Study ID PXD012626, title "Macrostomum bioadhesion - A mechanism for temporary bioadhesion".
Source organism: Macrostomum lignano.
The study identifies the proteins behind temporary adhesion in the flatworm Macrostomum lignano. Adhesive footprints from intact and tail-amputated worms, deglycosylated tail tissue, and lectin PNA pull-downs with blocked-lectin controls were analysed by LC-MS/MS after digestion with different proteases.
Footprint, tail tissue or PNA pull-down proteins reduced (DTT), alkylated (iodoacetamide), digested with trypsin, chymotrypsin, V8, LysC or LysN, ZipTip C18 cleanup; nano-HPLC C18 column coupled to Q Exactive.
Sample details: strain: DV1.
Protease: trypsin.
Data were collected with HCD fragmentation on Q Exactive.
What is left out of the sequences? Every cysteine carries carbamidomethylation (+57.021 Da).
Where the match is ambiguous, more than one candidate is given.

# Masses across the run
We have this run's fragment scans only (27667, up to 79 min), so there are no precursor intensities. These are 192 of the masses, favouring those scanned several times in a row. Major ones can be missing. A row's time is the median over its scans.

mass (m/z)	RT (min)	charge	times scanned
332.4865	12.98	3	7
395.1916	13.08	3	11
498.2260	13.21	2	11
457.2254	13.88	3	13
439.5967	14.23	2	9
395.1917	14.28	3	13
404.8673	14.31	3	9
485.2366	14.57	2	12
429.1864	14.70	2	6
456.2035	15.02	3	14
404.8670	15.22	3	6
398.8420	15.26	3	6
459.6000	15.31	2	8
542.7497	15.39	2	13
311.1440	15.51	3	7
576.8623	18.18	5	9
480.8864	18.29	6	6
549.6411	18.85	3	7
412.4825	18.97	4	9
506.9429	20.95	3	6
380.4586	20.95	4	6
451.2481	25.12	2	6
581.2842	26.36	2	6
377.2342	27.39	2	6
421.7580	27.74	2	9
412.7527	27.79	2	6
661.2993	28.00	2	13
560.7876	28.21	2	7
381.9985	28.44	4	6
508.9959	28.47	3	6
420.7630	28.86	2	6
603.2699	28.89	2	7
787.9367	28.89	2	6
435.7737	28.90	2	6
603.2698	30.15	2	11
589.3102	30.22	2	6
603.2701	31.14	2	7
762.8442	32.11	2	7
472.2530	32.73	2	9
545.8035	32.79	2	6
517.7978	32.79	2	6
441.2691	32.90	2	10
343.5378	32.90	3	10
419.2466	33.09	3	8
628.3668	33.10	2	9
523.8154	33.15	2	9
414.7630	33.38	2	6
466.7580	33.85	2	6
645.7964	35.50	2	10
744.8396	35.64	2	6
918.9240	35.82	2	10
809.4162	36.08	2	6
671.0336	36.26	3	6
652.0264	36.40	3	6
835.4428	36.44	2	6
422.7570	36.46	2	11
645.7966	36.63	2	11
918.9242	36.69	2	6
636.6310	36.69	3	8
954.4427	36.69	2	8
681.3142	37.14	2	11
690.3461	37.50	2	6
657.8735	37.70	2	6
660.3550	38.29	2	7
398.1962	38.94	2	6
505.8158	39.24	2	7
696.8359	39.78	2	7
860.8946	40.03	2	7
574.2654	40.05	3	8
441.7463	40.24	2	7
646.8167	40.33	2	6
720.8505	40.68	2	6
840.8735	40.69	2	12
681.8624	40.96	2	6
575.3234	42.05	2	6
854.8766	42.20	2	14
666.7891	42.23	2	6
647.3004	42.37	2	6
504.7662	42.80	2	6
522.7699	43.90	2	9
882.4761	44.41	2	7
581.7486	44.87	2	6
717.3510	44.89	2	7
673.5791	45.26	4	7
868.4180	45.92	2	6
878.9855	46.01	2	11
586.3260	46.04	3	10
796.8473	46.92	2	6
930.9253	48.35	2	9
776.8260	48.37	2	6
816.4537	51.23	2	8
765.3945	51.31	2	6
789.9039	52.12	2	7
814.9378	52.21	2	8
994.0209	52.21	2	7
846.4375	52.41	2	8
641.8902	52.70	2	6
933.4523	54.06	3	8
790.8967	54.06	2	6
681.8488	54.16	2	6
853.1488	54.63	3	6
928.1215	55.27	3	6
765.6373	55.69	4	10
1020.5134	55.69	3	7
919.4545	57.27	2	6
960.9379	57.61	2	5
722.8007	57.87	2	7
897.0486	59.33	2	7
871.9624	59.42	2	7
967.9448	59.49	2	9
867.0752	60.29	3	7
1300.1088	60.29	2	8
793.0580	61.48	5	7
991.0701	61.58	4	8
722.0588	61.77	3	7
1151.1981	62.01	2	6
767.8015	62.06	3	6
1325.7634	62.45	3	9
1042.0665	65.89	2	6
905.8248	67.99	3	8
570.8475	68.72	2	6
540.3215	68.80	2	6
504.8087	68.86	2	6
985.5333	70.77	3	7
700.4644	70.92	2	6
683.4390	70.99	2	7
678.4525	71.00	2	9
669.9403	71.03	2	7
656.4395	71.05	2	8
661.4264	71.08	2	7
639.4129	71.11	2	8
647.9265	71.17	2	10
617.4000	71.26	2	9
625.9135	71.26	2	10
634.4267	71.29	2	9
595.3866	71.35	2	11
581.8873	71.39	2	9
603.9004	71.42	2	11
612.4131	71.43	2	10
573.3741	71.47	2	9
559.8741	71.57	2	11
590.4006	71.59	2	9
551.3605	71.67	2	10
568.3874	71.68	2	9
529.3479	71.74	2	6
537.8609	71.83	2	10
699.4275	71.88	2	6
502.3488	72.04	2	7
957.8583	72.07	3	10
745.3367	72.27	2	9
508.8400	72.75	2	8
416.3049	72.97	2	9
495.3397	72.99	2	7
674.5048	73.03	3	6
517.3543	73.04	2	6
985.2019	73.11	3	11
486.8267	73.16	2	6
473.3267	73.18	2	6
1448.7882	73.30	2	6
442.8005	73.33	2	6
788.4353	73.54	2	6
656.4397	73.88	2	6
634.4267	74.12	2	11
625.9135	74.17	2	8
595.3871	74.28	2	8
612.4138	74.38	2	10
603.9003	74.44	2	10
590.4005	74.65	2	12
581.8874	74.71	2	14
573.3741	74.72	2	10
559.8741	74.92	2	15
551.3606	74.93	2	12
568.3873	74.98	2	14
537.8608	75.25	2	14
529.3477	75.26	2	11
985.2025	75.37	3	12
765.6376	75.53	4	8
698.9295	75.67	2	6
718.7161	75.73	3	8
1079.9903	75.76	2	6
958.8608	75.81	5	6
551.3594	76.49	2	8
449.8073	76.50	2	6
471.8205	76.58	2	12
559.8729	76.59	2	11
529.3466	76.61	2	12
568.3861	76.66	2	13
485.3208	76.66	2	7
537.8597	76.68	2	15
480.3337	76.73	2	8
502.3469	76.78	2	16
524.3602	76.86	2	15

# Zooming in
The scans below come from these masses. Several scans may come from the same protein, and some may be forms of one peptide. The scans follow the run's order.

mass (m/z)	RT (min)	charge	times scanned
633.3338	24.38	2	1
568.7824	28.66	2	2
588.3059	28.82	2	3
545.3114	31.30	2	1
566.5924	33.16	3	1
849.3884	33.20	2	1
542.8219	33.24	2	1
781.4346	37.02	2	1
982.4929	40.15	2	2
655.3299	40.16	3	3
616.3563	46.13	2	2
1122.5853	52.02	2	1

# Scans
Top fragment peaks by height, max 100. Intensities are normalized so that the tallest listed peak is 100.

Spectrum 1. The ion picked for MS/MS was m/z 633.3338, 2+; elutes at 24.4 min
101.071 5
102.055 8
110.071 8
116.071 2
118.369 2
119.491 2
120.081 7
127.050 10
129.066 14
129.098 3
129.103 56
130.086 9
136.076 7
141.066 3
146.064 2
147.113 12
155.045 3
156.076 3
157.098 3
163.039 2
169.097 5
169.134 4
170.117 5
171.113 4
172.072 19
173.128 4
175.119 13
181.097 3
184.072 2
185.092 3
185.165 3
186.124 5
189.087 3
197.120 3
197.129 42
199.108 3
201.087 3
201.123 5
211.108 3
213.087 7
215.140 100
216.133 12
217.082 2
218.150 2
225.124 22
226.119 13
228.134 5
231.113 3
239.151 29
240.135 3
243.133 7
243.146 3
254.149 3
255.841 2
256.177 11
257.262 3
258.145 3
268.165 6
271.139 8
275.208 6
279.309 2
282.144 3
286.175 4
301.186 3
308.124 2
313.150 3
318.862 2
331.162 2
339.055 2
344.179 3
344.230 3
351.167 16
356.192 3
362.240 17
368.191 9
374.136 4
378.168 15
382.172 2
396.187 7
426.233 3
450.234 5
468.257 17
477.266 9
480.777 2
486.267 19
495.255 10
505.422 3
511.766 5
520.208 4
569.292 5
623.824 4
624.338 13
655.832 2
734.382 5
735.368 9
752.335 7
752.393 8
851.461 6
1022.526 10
Fragment ions: {"101.07": "immonium Q", "102.06": "a1", "120.08": "immonium F", "129.10": "y1-18", "130.09": "y1-17", "147.11": "y1", "215.14": "a2", "225.12": "b2-18", "243.13": "b2", "271.14": "int(GNV)", "275.21": "y2", "282.14": "b3-18", "313.15": "int(DSK-18)", "331.16": "int(DSK)", "344.23": "y3-18", "362.24": "y3", "368.19": "y6-17^2", "396.19": "b4-18", "426.23": "y7^2", "477.27": "y4", "495.26": "b5-18", "511.77": "y9^2", "623.82": "precursor-18^2", "624.34": "y5", "734.38": "y6-18", "735.37": "y6-17", "752.39": "y6", "851.46": "y7", "1022.53": "y9"}
First choice: EIGNVQFDSKK with an M+1 precursor
Match probability: 99%
Protein: Paramyosin (A0A1I8JI03)

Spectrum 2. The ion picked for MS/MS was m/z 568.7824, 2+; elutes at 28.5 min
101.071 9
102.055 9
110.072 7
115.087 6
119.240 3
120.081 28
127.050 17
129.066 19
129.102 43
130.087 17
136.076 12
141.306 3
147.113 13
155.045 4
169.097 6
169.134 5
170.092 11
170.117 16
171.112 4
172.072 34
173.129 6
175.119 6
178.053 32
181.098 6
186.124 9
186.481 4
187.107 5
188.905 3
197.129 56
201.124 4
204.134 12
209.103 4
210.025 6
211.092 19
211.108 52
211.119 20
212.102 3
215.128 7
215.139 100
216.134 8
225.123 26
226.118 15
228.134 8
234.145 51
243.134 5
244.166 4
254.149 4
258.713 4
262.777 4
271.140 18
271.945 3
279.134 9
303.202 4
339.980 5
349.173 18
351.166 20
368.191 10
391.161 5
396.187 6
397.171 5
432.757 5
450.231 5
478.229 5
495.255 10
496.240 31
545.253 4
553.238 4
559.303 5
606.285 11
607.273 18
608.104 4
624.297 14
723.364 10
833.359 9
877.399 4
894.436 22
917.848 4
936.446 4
Fragment ions: {"101.07": "immonium Q", "102.06": "a1", "120.08": "immonium F", "129.10": "y1-18", "130.09": "y1-17", "147.11": "y1", "171.11": "int(IG)", "172.07": "int(GN)", "215.14": "a2", "216.13": "y2-18", "225.12": "b2-18", "228.13": "int(VQ)", "234.15": "y2", "243.13": "b2", "271.14": "int(GNV)", "349.17": "y3", "391.16": "int(QFD)", "396.19": "b4-18", "397.17": "b4-17", "478.23": "y4-18", "495.26": "b5-18", "496.24": "y4", "606.29": "y5-18", "607.27": "y5-17", "624.30": "y5", "723.36": "y6", "877.40": "y8-17", "894.44": "y8"}
First choice: EIGNVQFDSK
Match probability: 99%
Protein: Paramyosin (A0A1I8JI03)

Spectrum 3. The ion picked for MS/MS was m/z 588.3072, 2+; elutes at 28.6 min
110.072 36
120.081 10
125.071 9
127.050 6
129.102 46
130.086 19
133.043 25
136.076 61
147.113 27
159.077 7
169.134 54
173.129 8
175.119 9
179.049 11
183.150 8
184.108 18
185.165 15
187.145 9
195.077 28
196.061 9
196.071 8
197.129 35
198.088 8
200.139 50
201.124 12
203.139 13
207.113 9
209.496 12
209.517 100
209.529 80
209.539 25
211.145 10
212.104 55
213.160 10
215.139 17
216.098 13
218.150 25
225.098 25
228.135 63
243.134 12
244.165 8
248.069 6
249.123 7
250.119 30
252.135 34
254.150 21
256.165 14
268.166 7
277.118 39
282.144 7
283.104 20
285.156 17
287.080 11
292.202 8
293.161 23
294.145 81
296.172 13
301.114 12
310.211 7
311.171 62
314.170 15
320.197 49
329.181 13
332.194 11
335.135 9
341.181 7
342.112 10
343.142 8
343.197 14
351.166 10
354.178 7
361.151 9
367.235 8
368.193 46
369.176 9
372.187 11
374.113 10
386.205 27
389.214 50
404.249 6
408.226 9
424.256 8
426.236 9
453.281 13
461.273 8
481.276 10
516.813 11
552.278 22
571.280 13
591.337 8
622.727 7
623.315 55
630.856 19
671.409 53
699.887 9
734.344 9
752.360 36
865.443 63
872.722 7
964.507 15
Fragment ions: {"129.10": "y1-18", "130.09": "y1-17", "136.08": "immonium Y", "147.11": "y1", "184.11": "a2", "195.08": "b2-17", "200.14": "y2-18", "201.12": "y2-17", "212.10": "b2", "218.15": "y2", "293.16": "b3-18", "294.15": "b3-17", "310.21": "int(PVL)", "311.17": "b3", "314.17": "int(LEA)", "332.19": "y3", "335.14": "int(YGN)", "372.19": "y4-17", "389.21": "y4", "424.26": "b4", "552.28": "y5", "623.32": "y6", "734.34": "y7-18", "752.36": "y7", "865.44": "y8", "964.51": "y9"}
First choice: NPVLEAYGNAK
Match probability: 99%
Protein: Paramyosin (A0A1I8JI03)

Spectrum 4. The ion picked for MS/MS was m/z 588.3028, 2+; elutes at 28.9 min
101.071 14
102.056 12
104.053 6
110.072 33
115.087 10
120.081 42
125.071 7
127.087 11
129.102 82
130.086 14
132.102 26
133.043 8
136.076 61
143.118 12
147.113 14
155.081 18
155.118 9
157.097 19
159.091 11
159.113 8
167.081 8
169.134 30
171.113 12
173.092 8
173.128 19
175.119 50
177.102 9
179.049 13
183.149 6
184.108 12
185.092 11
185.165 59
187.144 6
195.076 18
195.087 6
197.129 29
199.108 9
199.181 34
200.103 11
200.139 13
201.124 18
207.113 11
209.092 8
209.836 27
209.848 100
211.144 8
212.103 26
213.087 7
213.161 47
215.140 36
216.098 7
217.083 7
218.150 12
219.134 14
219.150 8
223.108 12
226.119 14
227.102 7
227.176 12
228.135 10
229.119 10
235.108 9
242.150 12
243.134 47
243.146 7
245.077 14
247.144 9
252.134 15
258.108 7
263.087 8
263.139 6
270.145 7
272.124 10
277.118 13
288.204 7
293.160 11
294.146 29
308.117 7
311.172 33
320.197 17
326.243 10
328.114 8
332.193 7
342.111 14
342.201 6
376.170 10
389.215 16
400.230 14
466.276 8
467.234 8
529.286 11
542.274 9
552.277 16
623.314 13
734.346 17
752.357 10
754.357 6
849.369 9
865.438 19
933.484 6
The same precursor as scan 3 and at about the same time. The peaks in common include that scan's y1, y2, y3, y4, y5, y6, y7 and y8.
Fragment ions: {"102.06": "immonium E", "129.10": "y1-18", "130.09": "y1-17", "136.08": "immonium Y", "147.11": "y1", "184.11": "a2", "195.08": "b2-17", "200.14": "y2-18", "201.12": "y2-17", "212.10": "b2", "218.15": "y2", "293.16": "b3-18", "294.15": "b3-17", "311.17": "b3", "332.19": "y3", "342.20": "int(VLE)", "389.22": "y4", "552.28": "y5", "623.31": "y6", "734.35": "y7-18", "752.36": "y7", "865.44": "y8"}
First choice: NPVLEAYGNAK
Match probability: 90%
Protein: Paramyosin (A0A1I8JI03)

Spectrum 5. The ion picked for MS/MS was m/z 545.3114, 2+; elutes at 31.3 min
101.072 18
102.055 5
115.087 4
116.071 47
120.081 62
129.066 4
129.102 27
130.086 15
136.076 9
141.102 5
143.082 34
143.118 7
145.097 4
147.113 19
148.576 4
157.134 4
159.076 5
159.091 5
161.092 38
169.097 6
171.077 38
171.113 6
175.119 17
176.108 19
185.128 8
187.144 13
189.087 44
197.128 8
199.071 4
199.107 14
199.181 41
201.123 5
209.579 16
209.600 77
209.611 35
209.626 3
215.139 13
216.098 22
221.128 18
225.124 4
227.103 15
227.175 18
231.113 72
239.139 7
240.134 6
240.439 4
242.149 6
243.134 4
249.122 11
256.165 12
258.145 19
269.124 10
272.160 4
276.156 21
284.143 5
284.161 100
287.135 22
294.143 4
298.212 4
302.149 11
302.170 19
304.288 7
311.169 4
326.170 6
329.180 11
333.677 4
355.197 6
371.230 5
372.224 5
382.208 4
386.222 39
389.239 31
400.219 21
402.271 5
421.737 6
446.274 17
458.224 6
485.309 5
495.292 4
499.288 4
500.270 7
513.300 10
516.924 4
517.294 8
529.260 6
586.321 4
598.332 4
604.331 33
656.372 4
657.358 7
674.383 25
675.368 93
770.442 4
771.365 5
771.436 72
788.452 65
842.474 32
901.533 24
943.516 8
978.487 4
Fragment ions: {"101.07": "immonium Q", "102.06": "immonium E", "129.10": "y1-18", "130.09": "y1-17", "147.11": "y1", "157.13": "int(LA-28)", "159.08": "int(AS)", "161.09": "a2", "171.08": "b2-18", "185.13": "int(LA)", "187.14": "int(TL-28)", "189.09": "b2", "197.13": "int(TL-18)", "199.18": "int(LL-28)", "215.14": "int(TL)", "216.10": "int(SQ)", "225.12": "int(LE-18)", "227.18": "int(LL)", "242.15": "int(QL)", "243.13": "int(LE)", "258.15": "y2-18", "269.12": "int(ASQ-18)", "272.16": "int(LAS)", "276.16": "y2", "284.16": "b3-18", "287.14": "int(ASQ)", "298.21": "int(LLA)", "302.17": "b3", "329.18": "y6-18^2", "371.23": "y3-18", "389.24": "y3", "400.22": "int(LASQ)", "458.22": "int(SQLE)", "499.29": "y4-18", "500.27": "y4-17", "517.29": "y4", "586.32": "y5-18", "604.33": "y5", "657.36": "y6-18", "675.37": "y6", "770.44": "y7-18", "788.45": "y7", "901.53": "y8", "943.52": "b9"}
First choice: STLLASQLEK
Match probability: 50%
Lower-ranked matches: TSILASQLEK (35%)
More than one sequence is compatible with the scan.

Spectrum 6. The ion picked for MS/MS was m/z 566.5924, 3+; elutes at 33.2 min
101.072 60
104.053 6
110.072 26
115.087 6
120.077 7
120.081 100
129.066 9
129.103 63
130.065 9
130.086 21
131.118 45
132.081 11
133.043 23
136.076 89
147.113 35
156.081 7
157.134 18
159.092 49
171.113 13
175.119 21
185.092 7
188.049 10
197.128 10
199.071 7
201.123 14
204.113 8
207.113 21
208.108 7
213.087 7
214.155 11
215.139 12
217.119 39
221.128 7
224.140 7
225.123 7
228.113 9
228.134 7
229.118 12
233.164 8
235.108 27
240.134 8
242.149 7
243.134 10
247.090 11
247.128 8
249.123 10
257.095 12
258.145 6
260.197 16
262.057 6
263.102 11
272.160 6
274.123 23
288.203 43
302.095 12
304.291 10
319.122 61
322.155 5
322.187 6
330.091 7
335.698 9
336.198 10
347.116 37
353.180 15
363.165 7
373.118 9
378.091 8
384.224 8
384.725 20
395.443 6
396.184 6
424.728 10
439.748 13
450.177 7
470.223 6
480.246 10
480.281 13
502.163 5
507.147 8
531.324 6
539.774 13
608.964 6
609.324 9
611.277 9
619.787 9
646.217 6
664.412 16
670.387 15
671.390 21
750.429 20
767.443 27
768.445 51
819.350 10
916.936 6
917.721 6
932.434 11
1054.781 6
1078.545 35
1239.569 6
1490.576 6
Fragment ions: {"129.10": "y1-18", "130.09": "y1-17", "133.04": "immonium C(cam)", "136.08": "immonium Y", "147.11": "y1", "159.09": "immonium W", "260.20": "y2", "274.12": "b2", "373.12": "int(CPD)", "424.73": "y7-18^2", "470.22": "int(PDEK)", "480.28": "y4", "502.16": "int(CPDE)", "507.15": "int(CWC)", "539.77": "y9^2", "609.32": "y5", "611.28": "y10-17^2", "619.79": "y10^2", "1078.55": "y9"}
First choice: ICWCPDEKEGYIK
Match probability: 99%
Protein: Paramyosin (A0A1I8JI03)

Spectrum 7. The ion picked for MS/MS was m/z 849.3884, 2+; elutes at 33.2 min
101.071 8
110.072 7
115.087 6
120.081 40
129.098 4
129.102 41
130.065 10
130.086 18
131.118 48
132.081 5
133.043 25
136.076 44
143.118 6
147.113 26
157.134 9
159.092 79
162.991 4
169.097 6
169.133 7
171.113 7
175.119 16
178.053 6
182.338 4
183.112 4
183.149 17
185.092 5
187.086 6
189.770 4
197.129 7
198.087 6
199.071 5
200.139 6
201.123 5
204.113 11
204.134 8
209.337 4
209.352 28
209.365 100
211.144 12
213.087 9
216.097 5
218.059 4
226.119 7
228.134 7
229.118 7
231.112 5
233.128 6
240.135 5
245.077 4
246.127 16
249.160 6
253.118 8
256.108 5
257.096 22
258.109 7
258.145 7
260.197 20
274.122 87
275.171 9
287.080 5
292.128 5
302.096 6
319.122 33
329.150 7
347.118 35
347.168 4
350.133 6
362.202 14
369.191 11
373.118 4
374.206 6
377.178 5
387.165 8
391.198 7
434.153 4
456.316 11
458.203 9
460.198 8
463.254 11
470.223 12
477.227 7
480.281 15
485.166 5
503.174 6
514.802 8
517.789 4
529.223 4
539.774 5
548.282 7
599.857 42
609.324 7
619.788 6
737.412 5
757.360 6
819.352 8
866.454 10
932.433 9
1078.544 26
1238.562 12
Same neutral mass as scan 6, in a different charge state and at about the same time. Recurring here: scan 6's b2, y1, y2, y4, y5, y9, y9^2 and y10^2.
Fragment ions: {"129.10": "y1-18", "130.09": "y1-17", "133.04": "immonium C(cam)", "136.08": "immonium Y", "147.11": "y1", "159.09": "immonium W", "246.13": "a2", "256.11": "b2-18", "260.20": "y2", "274.12": "b2", "350.13": "int(EGY)", "373.12": "int(CPD)", "460.20": "b3", "463.25": "y4-17", "470.22": "int(PDEK)", "480.28": "y4", "539.77": "y9^2", "609.32": "y5", "619.79": "y10^2", "737.41": "y6", "866.45": "y7", "1078.54": "y9", "1238.56": "y10"}
First choice: ICWCPDEKEGYIK
Match probability: 99%
Protein: Paramyosin (A0A1I8JI03)

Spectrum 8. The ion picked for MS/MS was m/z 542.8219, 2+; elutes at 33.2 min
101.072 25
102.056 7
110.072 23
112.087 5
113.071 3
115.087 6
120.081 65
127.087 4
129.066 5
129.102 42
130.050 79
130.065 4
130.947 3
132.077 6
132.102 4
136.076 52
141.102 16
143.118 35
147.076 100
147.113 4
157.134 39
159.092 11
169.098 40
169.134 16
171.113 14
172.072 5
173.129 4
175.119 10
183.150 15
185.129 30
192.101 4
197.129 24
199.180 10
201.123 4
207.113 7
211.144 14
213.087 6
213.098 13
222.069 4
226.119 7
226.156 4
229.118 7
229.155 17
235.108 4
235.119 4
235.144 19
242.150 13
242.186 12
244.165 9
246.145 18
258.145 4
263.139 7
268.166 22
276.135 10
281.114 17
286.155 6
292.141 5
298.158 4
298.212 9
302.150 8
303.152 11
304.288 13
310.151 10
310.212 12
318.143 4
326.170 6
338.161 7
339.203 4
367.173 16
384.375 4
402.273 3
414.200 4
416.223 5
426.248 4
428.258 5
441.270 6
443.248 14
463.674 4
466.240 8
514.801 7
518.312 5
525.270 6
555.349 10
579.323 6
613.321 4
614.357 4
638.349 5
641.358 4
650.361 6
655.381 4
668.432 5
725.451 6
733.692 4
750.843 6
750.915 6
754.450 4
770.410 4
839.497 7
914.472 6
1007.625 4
Fragment ions: {"101.07": "immonium Q", "102.06": "immonium E", "129.07": "y1-18", "130.05": "y1-17", "147.08": "y1", "157.13": "a2", "185.13": "b2", "229.12": "y2-17", "246.15": "y2", "298.21": "b3", "414.20": "int(EIGN)", "555.35": "b5", "668.43": "b6", "725.45": "b7", "770.41": "y7-17", "839.50": "b8"}
First choice: ALLKEIGNVQ
Match probability: 99%
Protein: Paramyosin (A0A1I8JI03)

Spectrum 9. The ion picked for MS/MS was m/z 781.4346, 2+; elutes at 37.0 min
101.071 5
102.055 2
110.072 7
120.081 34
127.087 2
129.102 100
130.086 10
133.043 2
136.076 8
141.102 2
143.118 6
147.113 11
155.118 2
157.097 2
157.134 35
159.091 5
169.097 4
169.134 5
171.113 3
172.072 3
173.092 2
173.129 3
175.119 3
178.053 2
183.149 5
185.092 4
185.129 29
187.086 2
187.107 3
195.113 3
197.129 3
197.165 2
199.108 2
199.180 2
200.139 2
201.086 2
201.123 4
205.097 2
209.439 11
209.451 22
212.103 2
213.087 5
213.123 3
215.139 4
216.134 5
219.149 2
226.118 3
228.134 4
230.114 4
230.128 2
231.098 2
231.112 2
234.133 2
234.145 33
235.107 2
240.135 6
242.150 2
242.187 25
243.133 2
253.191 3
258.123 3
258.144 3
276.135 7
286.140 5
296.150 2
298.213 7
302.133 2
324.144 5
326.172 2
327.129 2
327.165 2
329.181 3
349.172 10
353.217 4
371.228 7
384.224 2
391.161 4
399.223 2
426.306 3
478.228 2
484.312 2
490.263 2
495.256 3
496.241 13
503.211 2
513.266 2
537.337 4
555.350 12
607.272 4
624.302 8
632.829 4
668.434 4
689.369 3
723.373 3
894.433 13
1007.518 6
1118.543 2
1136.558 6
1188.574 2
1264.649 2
Against scan 2, the neutral mass is about 425.30 Da heavier. Shared peaks include that scan's y1, y2, y3, y4, y5, y6 and y8. Moved by the same mass: scan 2's b2 to 668.43 (b6 here).
Fragment ions: {"101.07": "immonium Q", "102.06": "immonium E", "120.08": "immonium F", "129.10": "y1-18", "130.09": "y1-17", "143.12": "int(IG-28)", "147.11": "y1", "157.13": "a2", "171.11": "int(IG)", "172.07": "int(GN)", "185.13": "b2", "200.14": "int(VQ-28)", "215.14": "int(EI-28)", "216.13": "y2-18", "228.13": "int(VQ)", "234.15": "y2", "240.14": "int(KE-18)", "242.19": "int(LK)", "243.13": "int(EI)", "258.14": "int(KE)", "276.14": "int(QF)", "298.21": "b3", "349.17": "y3", "353.22": "int(LKE-18)", "371.23": "int(LKE)", "384.22": "int(IGNV)", "391.16": "int(QFD)", "426.31": "b4", "478.23": "y4-18", "484.31": "int(LLKE)", "495.26": "y9-18^2", "496.24": "y4", "537.34": "b5-18", "555.35": "b5", "607.27": "y5-17", "624.30": "y5", "632.83": "y11^2", "668.43": "b6", "689.37": "y12^2", "723.37": "y6", "894.43": "y8", "1007.52": "y9", "1118.54": "y10-18", "1136.56": "y10", "1264.65": "y11"}
First choice: ALLKEIGNVQFDSK
Match probability: 99%
Protein: Paramyosin (A0A1I8JI03)

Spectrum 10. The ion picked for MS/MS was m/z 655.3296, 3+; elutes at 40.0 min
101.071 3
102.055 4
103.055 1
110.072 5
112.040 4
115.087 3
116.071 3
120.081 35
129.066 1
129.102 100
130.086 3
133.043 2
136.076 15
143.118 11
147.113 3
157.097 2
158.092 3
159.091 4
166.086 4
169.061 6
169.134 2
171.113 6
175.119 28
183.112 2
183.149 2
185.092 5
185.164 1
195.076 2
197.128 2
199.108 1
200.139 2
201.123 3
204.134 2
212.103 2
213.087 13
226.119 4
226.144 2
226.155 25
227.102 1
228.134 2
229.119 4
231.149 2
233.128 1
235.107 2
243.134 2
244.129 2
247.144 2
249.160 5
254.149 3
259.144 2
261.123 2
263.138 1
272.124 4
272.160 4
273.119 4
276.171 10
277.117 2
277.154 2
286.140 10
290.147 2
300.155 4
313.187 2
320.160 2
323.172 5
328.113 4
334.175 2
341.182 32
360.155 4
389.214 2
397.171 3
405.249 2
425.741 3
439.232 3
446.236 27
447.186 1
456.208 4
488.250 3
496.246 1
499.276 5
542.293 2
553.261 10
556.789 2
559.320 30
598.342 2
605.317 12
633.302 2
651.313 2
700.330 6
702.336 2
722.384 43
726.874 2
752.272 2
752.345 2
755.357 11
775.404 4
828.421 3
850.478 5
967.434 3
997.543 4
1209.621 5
Fragment ions: {"102.06": "a1", "120.08": "immonium F", "129.10": "int(GV-28)", "136.08": "immonium Y", "143.12": "int(GL-28)", "157.10": "int(GV)", "158.09": "y1-17", "169.06": "b2-18", "171.11": "int(GL)", "175.12": "y1", "185.09": "int(DP-28)", "201.12": "int(LD-28)", "213.09": "int(DP)", "226.16": "int(PK)", "229.12": "int(LD)", "244.13": "int(KD)", "249.16": "int(YL-28)", "272.12": "int(GVD)", "272.16": "a3", "273.12": "y2-17", "276.17": "int(FK)", "277.15": "int(YL)", "286.14": "int(GLD)", "290.15": "y2", "300.16": "b3", "328.11": "int(DPD)", "334.18": "int(YLG)", "341.18": "int(DPK)", "360.16": "int(PDF)", "389.21": "y3", "397.17": "b4-18", "405.25": "int(KYL)", "425.74": "y7^2", "439.23": "int(FKY)", "446.24": "y4", "456.21": "int(DPKD)", "488.25": "int(PDFK)", "499.28": "y8^2", "542.29": "y5-17", "553.26": "int(PKDPD)", "556.79": "y9^2", "559.32": "y5", "605.32": "y10^2", "651.31": "int(PDFKY)", "700.33": "int(PKDPDF)", "722.38": "y6", "726.87": "y12^2", "755.36": "b7", "775.40": "y13^2", "850.48": "y7", "967.43": "b9", "997.54": "y8", "1209.62": "y10"}
First choice: [+42.0106]-SGLDPKDPDFKYLGVDR
Match probability: 99%
Protein: Paramyosin (A0A1I8JI03)

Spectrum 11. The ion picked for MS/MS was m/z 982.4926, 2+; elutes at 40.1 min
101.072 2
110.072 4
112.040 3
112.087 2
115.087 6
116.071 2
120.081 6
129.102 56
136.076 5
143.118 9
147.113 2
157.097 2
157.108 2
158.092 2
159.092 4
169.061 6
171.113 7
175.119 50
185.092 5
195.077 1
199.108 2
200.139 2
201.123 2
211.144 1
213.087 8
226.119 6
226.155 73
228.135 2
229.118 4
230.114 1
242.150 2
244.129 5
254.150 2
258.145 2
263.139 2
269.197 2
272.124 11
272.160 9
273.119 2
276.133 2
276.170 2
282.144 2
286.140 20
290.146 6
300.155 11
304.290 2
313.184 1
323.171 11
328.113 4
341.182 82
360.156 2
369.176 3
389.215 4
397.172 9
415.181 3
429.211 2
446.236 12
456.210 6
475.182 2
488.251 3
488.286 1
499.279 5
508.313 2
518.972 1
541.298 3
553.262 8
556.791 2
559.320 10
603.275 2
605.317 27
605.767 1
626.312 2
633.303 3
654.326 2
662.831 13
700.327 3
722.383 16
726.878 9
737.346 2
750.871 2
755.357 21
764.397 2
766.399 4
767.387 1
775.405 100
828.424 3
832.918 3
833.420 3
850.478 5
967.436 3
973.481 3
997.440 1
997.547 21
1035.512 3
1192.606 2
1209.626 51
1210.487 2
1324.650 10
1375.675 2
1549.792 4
Same neutral mass as scan 10, in a different charge state and at about the same time. Shared peaks include scan 10's y7, y8, y8^2, y9^2, y10, y10^2, y12^2 and y13^2.
Fragment ions: {"112.09": "immonium R-17", "120.08": "immonium F", "129.10": "int(GV-28)", "136.08": "immonium Y", "143.12": "int(GL-28)", "157.10": "int(GV)", "157.11": "y1-18", "158.09": "y1-17", "169.06": "b2-18", "171.11": "int(GL)", "175.12": "y1", "185.09": "int(DP-28)", "201.12": "int(LD-28)", "213.09": "int(DP)", "226.16": "int(PK)", "229.12": "int(LD)", "244.13": "int(KD)", "272.12": "int(GVD)", "272.16": "a3", "273.12": "y2-17", "276.17": "int(FK)", "282.14": "b3-18", "286.14": "int(GLD)", "290.15": "y2", "300.16": "b3", "328.11": "int(DPD)", "341.18": "int(DPK)", "360.16": "int(PDF)", "389.22": "y3", "397.17": "b4-18", "415.18": "b4", "429.21": "y4-17", "446.24": "y4", "456.21": "int(DPKD)", "475.18": "int(DPDF)", "488.25": "int(PDFK)", "499.28": "y8^2", "553.26": "int(PKDPD)", "556.79": "y9^2", "559.32": "y5", "605.32": "y10^2", "662.83": "y11^2", "700.33": "int(PKDPDF)", "722.38": "y6", "726.88": "y12^2", "737.35": "b7-18", "750.87": "b13-18^2", "755.36": "b7", "764.40": "int(PDFKYL)", "766.40": "y13-18^2", "775.41": "y13^2", "832.92": "y14^2", "833.42": "y14^2+i", "850.48": "y7", "967.44": "b9", "973.48": "precursor-18^2", "997.55": "y8", "1192.61": "y10-17", "1209.63": "y10", "1324.65": "y11", "1549.79": "y13"}
First choice: [+42.0106]-SGLDPKDPDFKYLGVDR
Match probability: 99%
Protein: Paramyosin (A0A1I8JI03)

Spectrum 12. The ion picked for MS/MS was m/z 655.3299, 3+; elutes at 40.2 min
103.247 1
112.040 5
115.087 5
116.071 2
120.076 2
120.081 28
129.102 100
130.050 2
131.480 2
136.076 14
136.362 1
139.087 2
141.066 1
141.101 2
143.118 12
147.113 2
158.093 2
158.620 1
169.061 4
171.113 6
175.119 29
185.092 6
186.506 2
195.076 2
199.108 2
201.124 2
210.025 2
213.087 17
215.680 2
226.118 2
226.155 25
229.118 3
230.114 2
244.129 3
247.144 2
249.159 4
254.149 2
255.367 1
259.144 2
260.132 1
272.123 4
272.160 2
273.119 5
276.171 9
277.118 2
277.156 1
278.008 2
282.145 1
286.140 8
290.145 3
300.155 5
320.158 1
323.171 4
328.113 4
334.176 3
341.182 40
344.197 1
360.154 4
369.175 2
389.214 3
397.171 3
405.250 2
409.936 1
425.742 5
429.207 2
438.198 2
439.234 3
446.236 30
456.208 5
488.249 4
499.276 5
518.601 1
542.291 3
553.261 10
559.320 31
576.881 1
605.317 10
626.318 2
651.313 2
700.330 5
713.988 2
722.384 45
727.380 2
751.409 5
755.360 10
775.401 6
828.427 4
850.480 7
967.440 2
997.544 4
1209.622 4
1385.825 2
The same precursor as scan 10 and at about the same time. The peaks in common include scan 10's y6, y7, y7^2, y8, y8^2, y10, y10^2 and y13^2.
Fragment ions: {"120.08": "immonium F", "130.05": "b1", "136.08": "immonium Y", "143.12": "int(GL-28)", "158.09": "y1-17", "169.06": "b2-18", "171.11": "int(GL)", "175.12": "y1", "185.09": "int(DP-28)", "201.12": "int(LD-28)", "213.09": "int(DP)", "226.16": "int(PK)", "229.12": "int(LD)", "244.13": "int(KD)", "249.16": "int(YL-28)", "272.12": "int(GVD)", "272.16": "a3", "273.12": "y2-17", "276.17": "int(FK)", "277.16": "int(YL)", "282.15": "b3-18", "286.14": "int(GLD)", "290.15": "y2", "300.16": "b3", "328.11": "int(DPD)", "334.18": "int(YLG)", "341.18": "int(DPK)", "360.15": "int(PDF)", "369.18": "b7-18^2", "389.21": "y3", "397.17": "b4-18", "405.25": "int(KYL)", "425.74": "y7^2", "429.21": "y4-17", "439.23": "int(FKY)", "446.24": "y4", "456.21": "int(DPKD)", "488.25": "int(PDFK)", "499.28": "y8^2", "542.29": "y5-17", "553.26": "int(PKDPD)", "559.32": "y5", "605.32": "y10^2", "651.31": "int(PDFKY)", "700.33": "int(PKDPDF)", "722.38": "y6", "755.36": "b7", "775.40": "y13^2", "850.48": "y7", "967.44": "b9", "997.54": "y8", "1209.62": "y10"}
First choice: [+42.0106]-SGLDPKDPDFKYLGVDR
Match probability: 99%
Protein: Paramyosin (A0A1I8JI03)

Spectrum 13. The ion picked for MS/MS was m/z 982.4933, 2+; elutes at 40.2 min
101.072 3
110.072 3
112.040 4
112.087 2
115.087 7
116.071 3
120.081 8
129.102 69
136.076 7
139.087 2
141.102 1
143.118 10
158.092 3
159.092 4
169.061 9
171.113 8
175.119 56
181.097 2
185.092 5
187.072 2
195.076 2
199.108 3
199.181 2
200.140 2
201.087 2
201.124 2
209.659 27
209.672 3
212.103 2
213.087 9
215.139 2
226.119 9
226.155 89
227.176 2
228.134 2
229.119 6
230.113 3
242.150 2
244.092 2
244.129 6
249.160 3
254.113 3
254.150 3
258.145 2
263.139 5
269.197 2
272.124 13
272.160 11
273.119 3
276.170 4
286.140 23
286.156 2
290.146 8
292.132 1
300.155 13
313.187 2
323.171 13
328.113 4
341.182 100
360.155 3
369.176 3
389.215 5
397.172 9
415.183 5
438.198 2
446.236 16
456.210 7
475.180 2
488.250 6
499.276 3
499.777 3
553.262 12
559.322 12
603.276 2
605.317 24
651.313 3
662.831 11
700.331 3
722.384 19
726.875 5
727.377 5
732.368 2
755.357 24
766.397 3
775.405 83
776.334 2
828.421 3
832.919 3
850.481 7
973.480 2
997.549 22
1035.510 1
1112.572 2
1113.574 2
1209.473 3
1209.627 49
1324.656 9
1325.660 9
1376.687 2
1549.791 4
Same precursor as scan 11 and at about the same time. The peaks in common include that scan's y10, y10^2, y11, y11^2, y12^2, y13, y13^2 and y14^2.
Fragment ions: {"112.09": "immonium R-17", "120.08": "immonium F", "136.08": "immonium Y", "143.12": "int(GL-28)", "158.09": "y1-17", "169.06": "b2-18", "171.11": "int(GL)", "175.12": "y1", "185.09": "int(DP-28)", "187.07": "b2", "201.12": "int(LD-28)", "213.09": "int(DP)", "226.16": "int(PK)", "229.12": "int(LD)", "244.13": "int(KD)", "272.12": "int(GVD)", "272.16": "a3", "273.12": "y2-17", "276.17": "int(FK)", "286.14": "int(GLD)", "290.15": "y2", "300.16": "b3", "328.11": "int(DPD)", "341.18": "int(DPK)", "360.16": "int(PDF)", "389.22": "y3", "397.17": "b4-18", "415.18": "b4", "446.24": "y4", "456.21": "int(DPKD)", "475.18": "int(DPDF)", "488.25": "int(PDFK)", "499.28": "y8^2", "499.78": "y8^2+i", "553.26": "int(PKDPD)", "559.32": "y5", "605.32": "y10^2", "651.31": "int(PDFKY)", "662.83": "y11^2", "700.33": "int(PKDPDF)", "722.38": "y6", "726.88": "y12^2", "727.38": "y12^2+i", "755.36": "b7", "766.40": "y13-18^2", "775.41": "y13^2", "832.92": "y14^2", "850.48": "y7", "973.48": "precursor-18^2", "997.55": "y8", "1112.57": "y9", "1113.57": "y9+i", "1209.63": "y10", "1324.66": "y11", "1325.66": "y11+i", "1549.79": "y13"}
First choice: [+42.0106]-SGLDPKDPDFKYLGVDR
Match probability: 99%
Protein: Paramyosin (A0A1I8JI03)

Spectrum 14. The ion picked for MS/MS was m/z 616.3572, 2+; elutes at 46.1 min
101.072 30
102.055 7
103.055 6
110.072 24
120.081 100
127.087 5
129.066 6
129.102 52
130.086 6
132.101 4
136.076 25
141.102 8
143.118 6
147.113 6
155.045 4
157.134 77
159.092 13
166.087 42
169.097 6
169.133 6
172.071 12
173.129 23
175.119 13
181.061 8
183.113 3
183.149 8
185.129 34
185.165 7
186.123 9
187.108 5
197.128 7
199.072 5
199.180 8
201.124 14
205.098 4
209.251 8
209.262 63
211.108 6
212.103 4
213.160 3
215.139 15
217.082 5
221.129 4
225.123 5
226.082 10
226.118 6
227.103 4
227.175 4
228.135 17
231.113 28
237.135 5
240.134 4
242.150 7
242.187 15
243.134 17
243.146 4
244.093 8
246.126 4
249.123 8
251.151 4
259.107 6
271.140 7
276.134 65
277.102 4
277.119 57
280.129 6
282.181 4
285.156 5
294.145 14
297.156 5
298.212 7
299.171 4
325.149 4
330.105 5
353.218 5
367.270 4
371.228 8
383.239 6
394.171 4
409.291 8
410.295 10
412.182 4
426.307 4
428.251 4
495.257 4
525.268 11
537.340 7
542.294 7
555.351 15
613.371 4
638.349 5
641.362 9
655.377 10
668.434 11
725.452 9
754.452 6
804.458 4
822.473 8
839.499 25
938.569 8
Relative to scan 8, the neutral mass is about 147.07 Da heavier. Shared peaks include scan 8's b2, b3, b5, b6, b7 and b8. Moved by the same mass: that scan's y1 to 294.15 (y2 here).
Fragment ions: {"101.07": "immonium Q", "102.06": "immonium E", "120.08": "immonium F", "157.13": "a2", "166.09": "y1", "185.13": "b2", "271.14": "int(GNV)", "276.13": "y2-18", "277.12": "y2-17", "285.16": "int(IGN)", "294.15": "y2", "298.21": "b3", "353.22": "int(LKE-18)", "371.23": "int(LKE)", "426.31": "b4", "428.25": "int(KEIG)", "537.34": "b5-18", "555.35": "b5", "668.43": "b6", "725.45": "b7", "822.47": "b8-17", "839.50": "b8", "938.57": "b9"}
First choice: ALLKEIGNVQF
Match probability: 99%
Protein: Paramyosin (A0A1I8JI03)

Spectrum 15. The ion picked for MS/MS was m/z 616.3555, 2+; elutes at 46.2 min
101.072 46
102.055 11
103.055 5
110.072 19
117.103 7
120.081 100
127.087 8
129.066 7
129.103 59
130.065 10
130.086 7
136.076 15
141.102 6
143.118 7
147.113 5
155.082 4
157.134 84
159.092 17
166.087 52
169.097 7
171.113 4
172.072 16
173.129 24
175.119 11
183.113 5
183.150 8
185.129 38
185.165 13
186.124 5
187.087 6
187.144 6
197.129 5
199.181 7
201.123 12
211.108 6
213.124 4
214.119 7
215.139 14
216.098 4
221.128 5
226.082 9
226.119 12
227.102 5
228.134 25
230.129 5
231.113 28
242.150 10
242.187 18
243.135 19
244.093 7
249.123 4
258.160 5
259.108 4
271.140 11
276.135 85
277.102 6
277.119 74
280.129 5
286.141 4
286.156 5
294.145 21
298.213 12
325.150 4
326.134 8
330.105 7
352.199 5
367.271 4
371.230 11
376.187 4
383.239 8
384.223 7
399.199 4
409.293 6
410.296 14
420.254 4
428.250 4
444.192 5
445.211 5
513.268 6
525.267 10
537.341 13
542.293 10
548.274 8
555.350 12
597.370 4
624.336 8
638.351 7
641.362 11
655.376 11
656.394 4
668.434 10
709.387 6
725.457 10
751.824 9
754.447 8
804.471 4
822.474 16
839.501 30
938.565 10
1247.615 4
The same precursor as scan 14 and at about the same time. The peaks in common include scan 14's b3, b5, b6, b7, b8, b9, y1 and y2.
Fragment ions: {"101.07": "immonium Q", "102.06": "immonium E", "120.08": "immonium F", "157.13": "a2", "166.09": "y1", "185.13": "b2", "271.14": "int(GNV)", "276.14": "y2-18", "277.12": "y2-17", "294.15": "y2", "298.21": "b3", "371.23": "int(LKE)", "376.19": "y3-17", "384.22": "int(IGNV)", "399.20": "int(GNVQ)", "420.25": "b8^2", "428.25": "int(KEIG)", "537.34": "b5-18", "555.35": "b5", "668.43": "b6", "725.46": "b7", "822.47": "b8-17", "839.50": "b8", "938.57": "b9"}
First choice: ALLKEIGNVQF
Match probability: 99%
Protein: Paramyosin (A0A1I8JI03)

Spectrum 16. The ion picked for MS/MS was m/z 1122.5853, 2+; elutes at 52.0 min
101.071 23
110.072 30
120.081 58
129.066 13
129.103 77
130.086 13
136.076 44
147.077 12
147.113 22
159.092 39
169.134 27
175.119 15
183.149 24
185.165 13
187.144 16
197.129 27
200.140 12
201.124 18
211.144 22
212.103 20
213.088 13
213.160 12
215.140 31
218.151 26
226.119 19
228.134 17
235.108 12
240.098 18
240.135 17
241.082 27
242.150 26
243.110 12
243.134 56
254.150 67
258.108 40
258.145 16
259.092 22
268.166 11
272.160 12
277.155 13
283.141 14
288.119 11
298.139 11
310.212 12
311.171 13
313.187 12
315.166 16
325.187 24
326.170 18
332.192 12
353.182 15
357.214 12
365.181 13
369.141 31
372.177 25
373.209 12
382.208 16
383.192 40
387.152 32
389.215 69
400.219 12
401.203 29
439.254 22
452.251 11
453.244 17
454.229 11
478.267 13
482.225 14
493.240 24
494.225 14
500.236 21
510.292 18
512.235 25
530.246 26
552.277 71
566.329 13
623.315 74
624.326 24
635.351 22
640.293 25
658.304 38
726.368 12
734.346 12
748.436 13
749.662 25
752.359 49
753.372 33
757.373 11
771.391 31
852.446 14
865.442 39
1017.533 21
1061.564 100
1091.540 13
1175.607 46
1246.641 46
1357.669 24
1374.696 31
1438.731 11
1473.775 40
Against scan 3, this peptide measures about 1068.56 Da heavier. The peaks in common include scan 3's y1, y2, y3, y4, y5, y6, y7 and y8.
Fragment ions: {"101.07": "immonium Q", "129.10": "y1-18", "130.09": "y1-17", "136.08": "immonium Y", "147.11": "y1", "169.13": "int(PV-28)", "185.17": "int(IV-28)", "187.14": "int(TL-28)", "197.13": "int(PV)", "200.14": "y2-18", "201.12": "y2-17", "212.10": "int(NP)", "213.16": "int(IV)", "215.14": "int(TL)", "218.15": "y2", "228.13": "int(VQ)", "235.11": "int(AY)", "240.10": "int(EQ-18)", "241.08": "int(EE-18)", "242.15": "int(QI)", "243.11": "int(GNA)", "243.13": "int(LE)", "254.15": "b3-18", "258.11": "int(EQ)", "259.09": "int(EE)", "272.16": "b3", "283.14": "int(ANP)", "310.21": "int(PVL)", "311.17": "int(NPV)", "315.17": "y3-17", "332.19": "y3", "369.14": "int(EEQ-18)", "372.18": "int(LEE)", "373.21": "a4", "382.21": "int(ANPV)", "383.19": "b4-18", "387.15": "int(EEQ)", "389.22": "y4", "401.20": "b4", "439.25": "int(PVLE)", "500.24": "int(LEEQ)", "510.29": "int(PVLEA)", "512.24": "b5-18", "530.25": "b5", "552.28": "y5", "623.32": "y6", "640.29": "b6-18", "658.30": "b6", "734.35": "y7-18", "752.36": "y7", "753.37": "b7-18", "771.39": "b7", "852.45": "b8-18", "865.44": "y8", "1061.56": "y10", "1175.61": "y11", "1246.64": "y12", "1357.67": "y13-17", "1374.70": "y13", "1473.78": "y14"}
First choice: GTLEEQIVQANPVLEAYGNAK
Match probability: 90%
Protein: Paramyosin (A0A1I8JI03)

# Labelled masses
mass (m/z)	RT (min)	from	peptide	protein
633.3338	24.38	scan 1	EIGNVQFDSKK with an M+1 precursor	Paramyosin (A0A1I8JI03)
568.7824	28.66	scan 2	EIGNVQFDSK	Paramyosin (A0A1I8JI03)
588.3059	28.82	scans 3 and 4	NPVLEAYGNAK	Paramyosin (A0A1I8JI03)
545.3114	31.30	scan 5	STLLASQLEK (uncertain)	-
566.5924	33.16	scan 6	ICWCPDEKEGYIK	Paramyosin (A0A1I8JI03)
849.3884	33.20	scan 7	ICWCPDEKEGYIK	Paramyosin (A0A1I8JI03)
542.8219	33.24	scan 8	ALLKEIGNVQ	Paramyosin (A0A1I8JI03)
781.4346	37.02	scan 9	ALLKEIGNVQFDSK	Paramyosin (A0A1I8JI03)
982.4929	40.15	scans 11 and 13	[+42.0106]-SGLDPKDPDFKYLGVDR	Paramyosin (A0A1I8JI03)
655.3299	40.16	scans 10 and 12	[+42.0106]-SGLDPKDPDFKYLGVDR	Paramyosin (A0A1I8JI03)
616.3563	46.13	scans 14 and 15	ALLKEIGNVQF	Paramyosin (A0A1I8JI03)
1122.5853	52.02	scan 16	GTLEEQIVQANPVLEAYGNAK	Paramyosin (A0A1I8JI03)

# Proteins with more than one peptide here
- Scans 1, 2, 3, 4, 6, 7, 8, 9, 10, 11, 12, 13, 14, 15 and 16: 9 peptides of Paramyosin (A0A1I8JI03). These scans cover residues 31-47, 49-76 and 244-264 of its 1988 residues.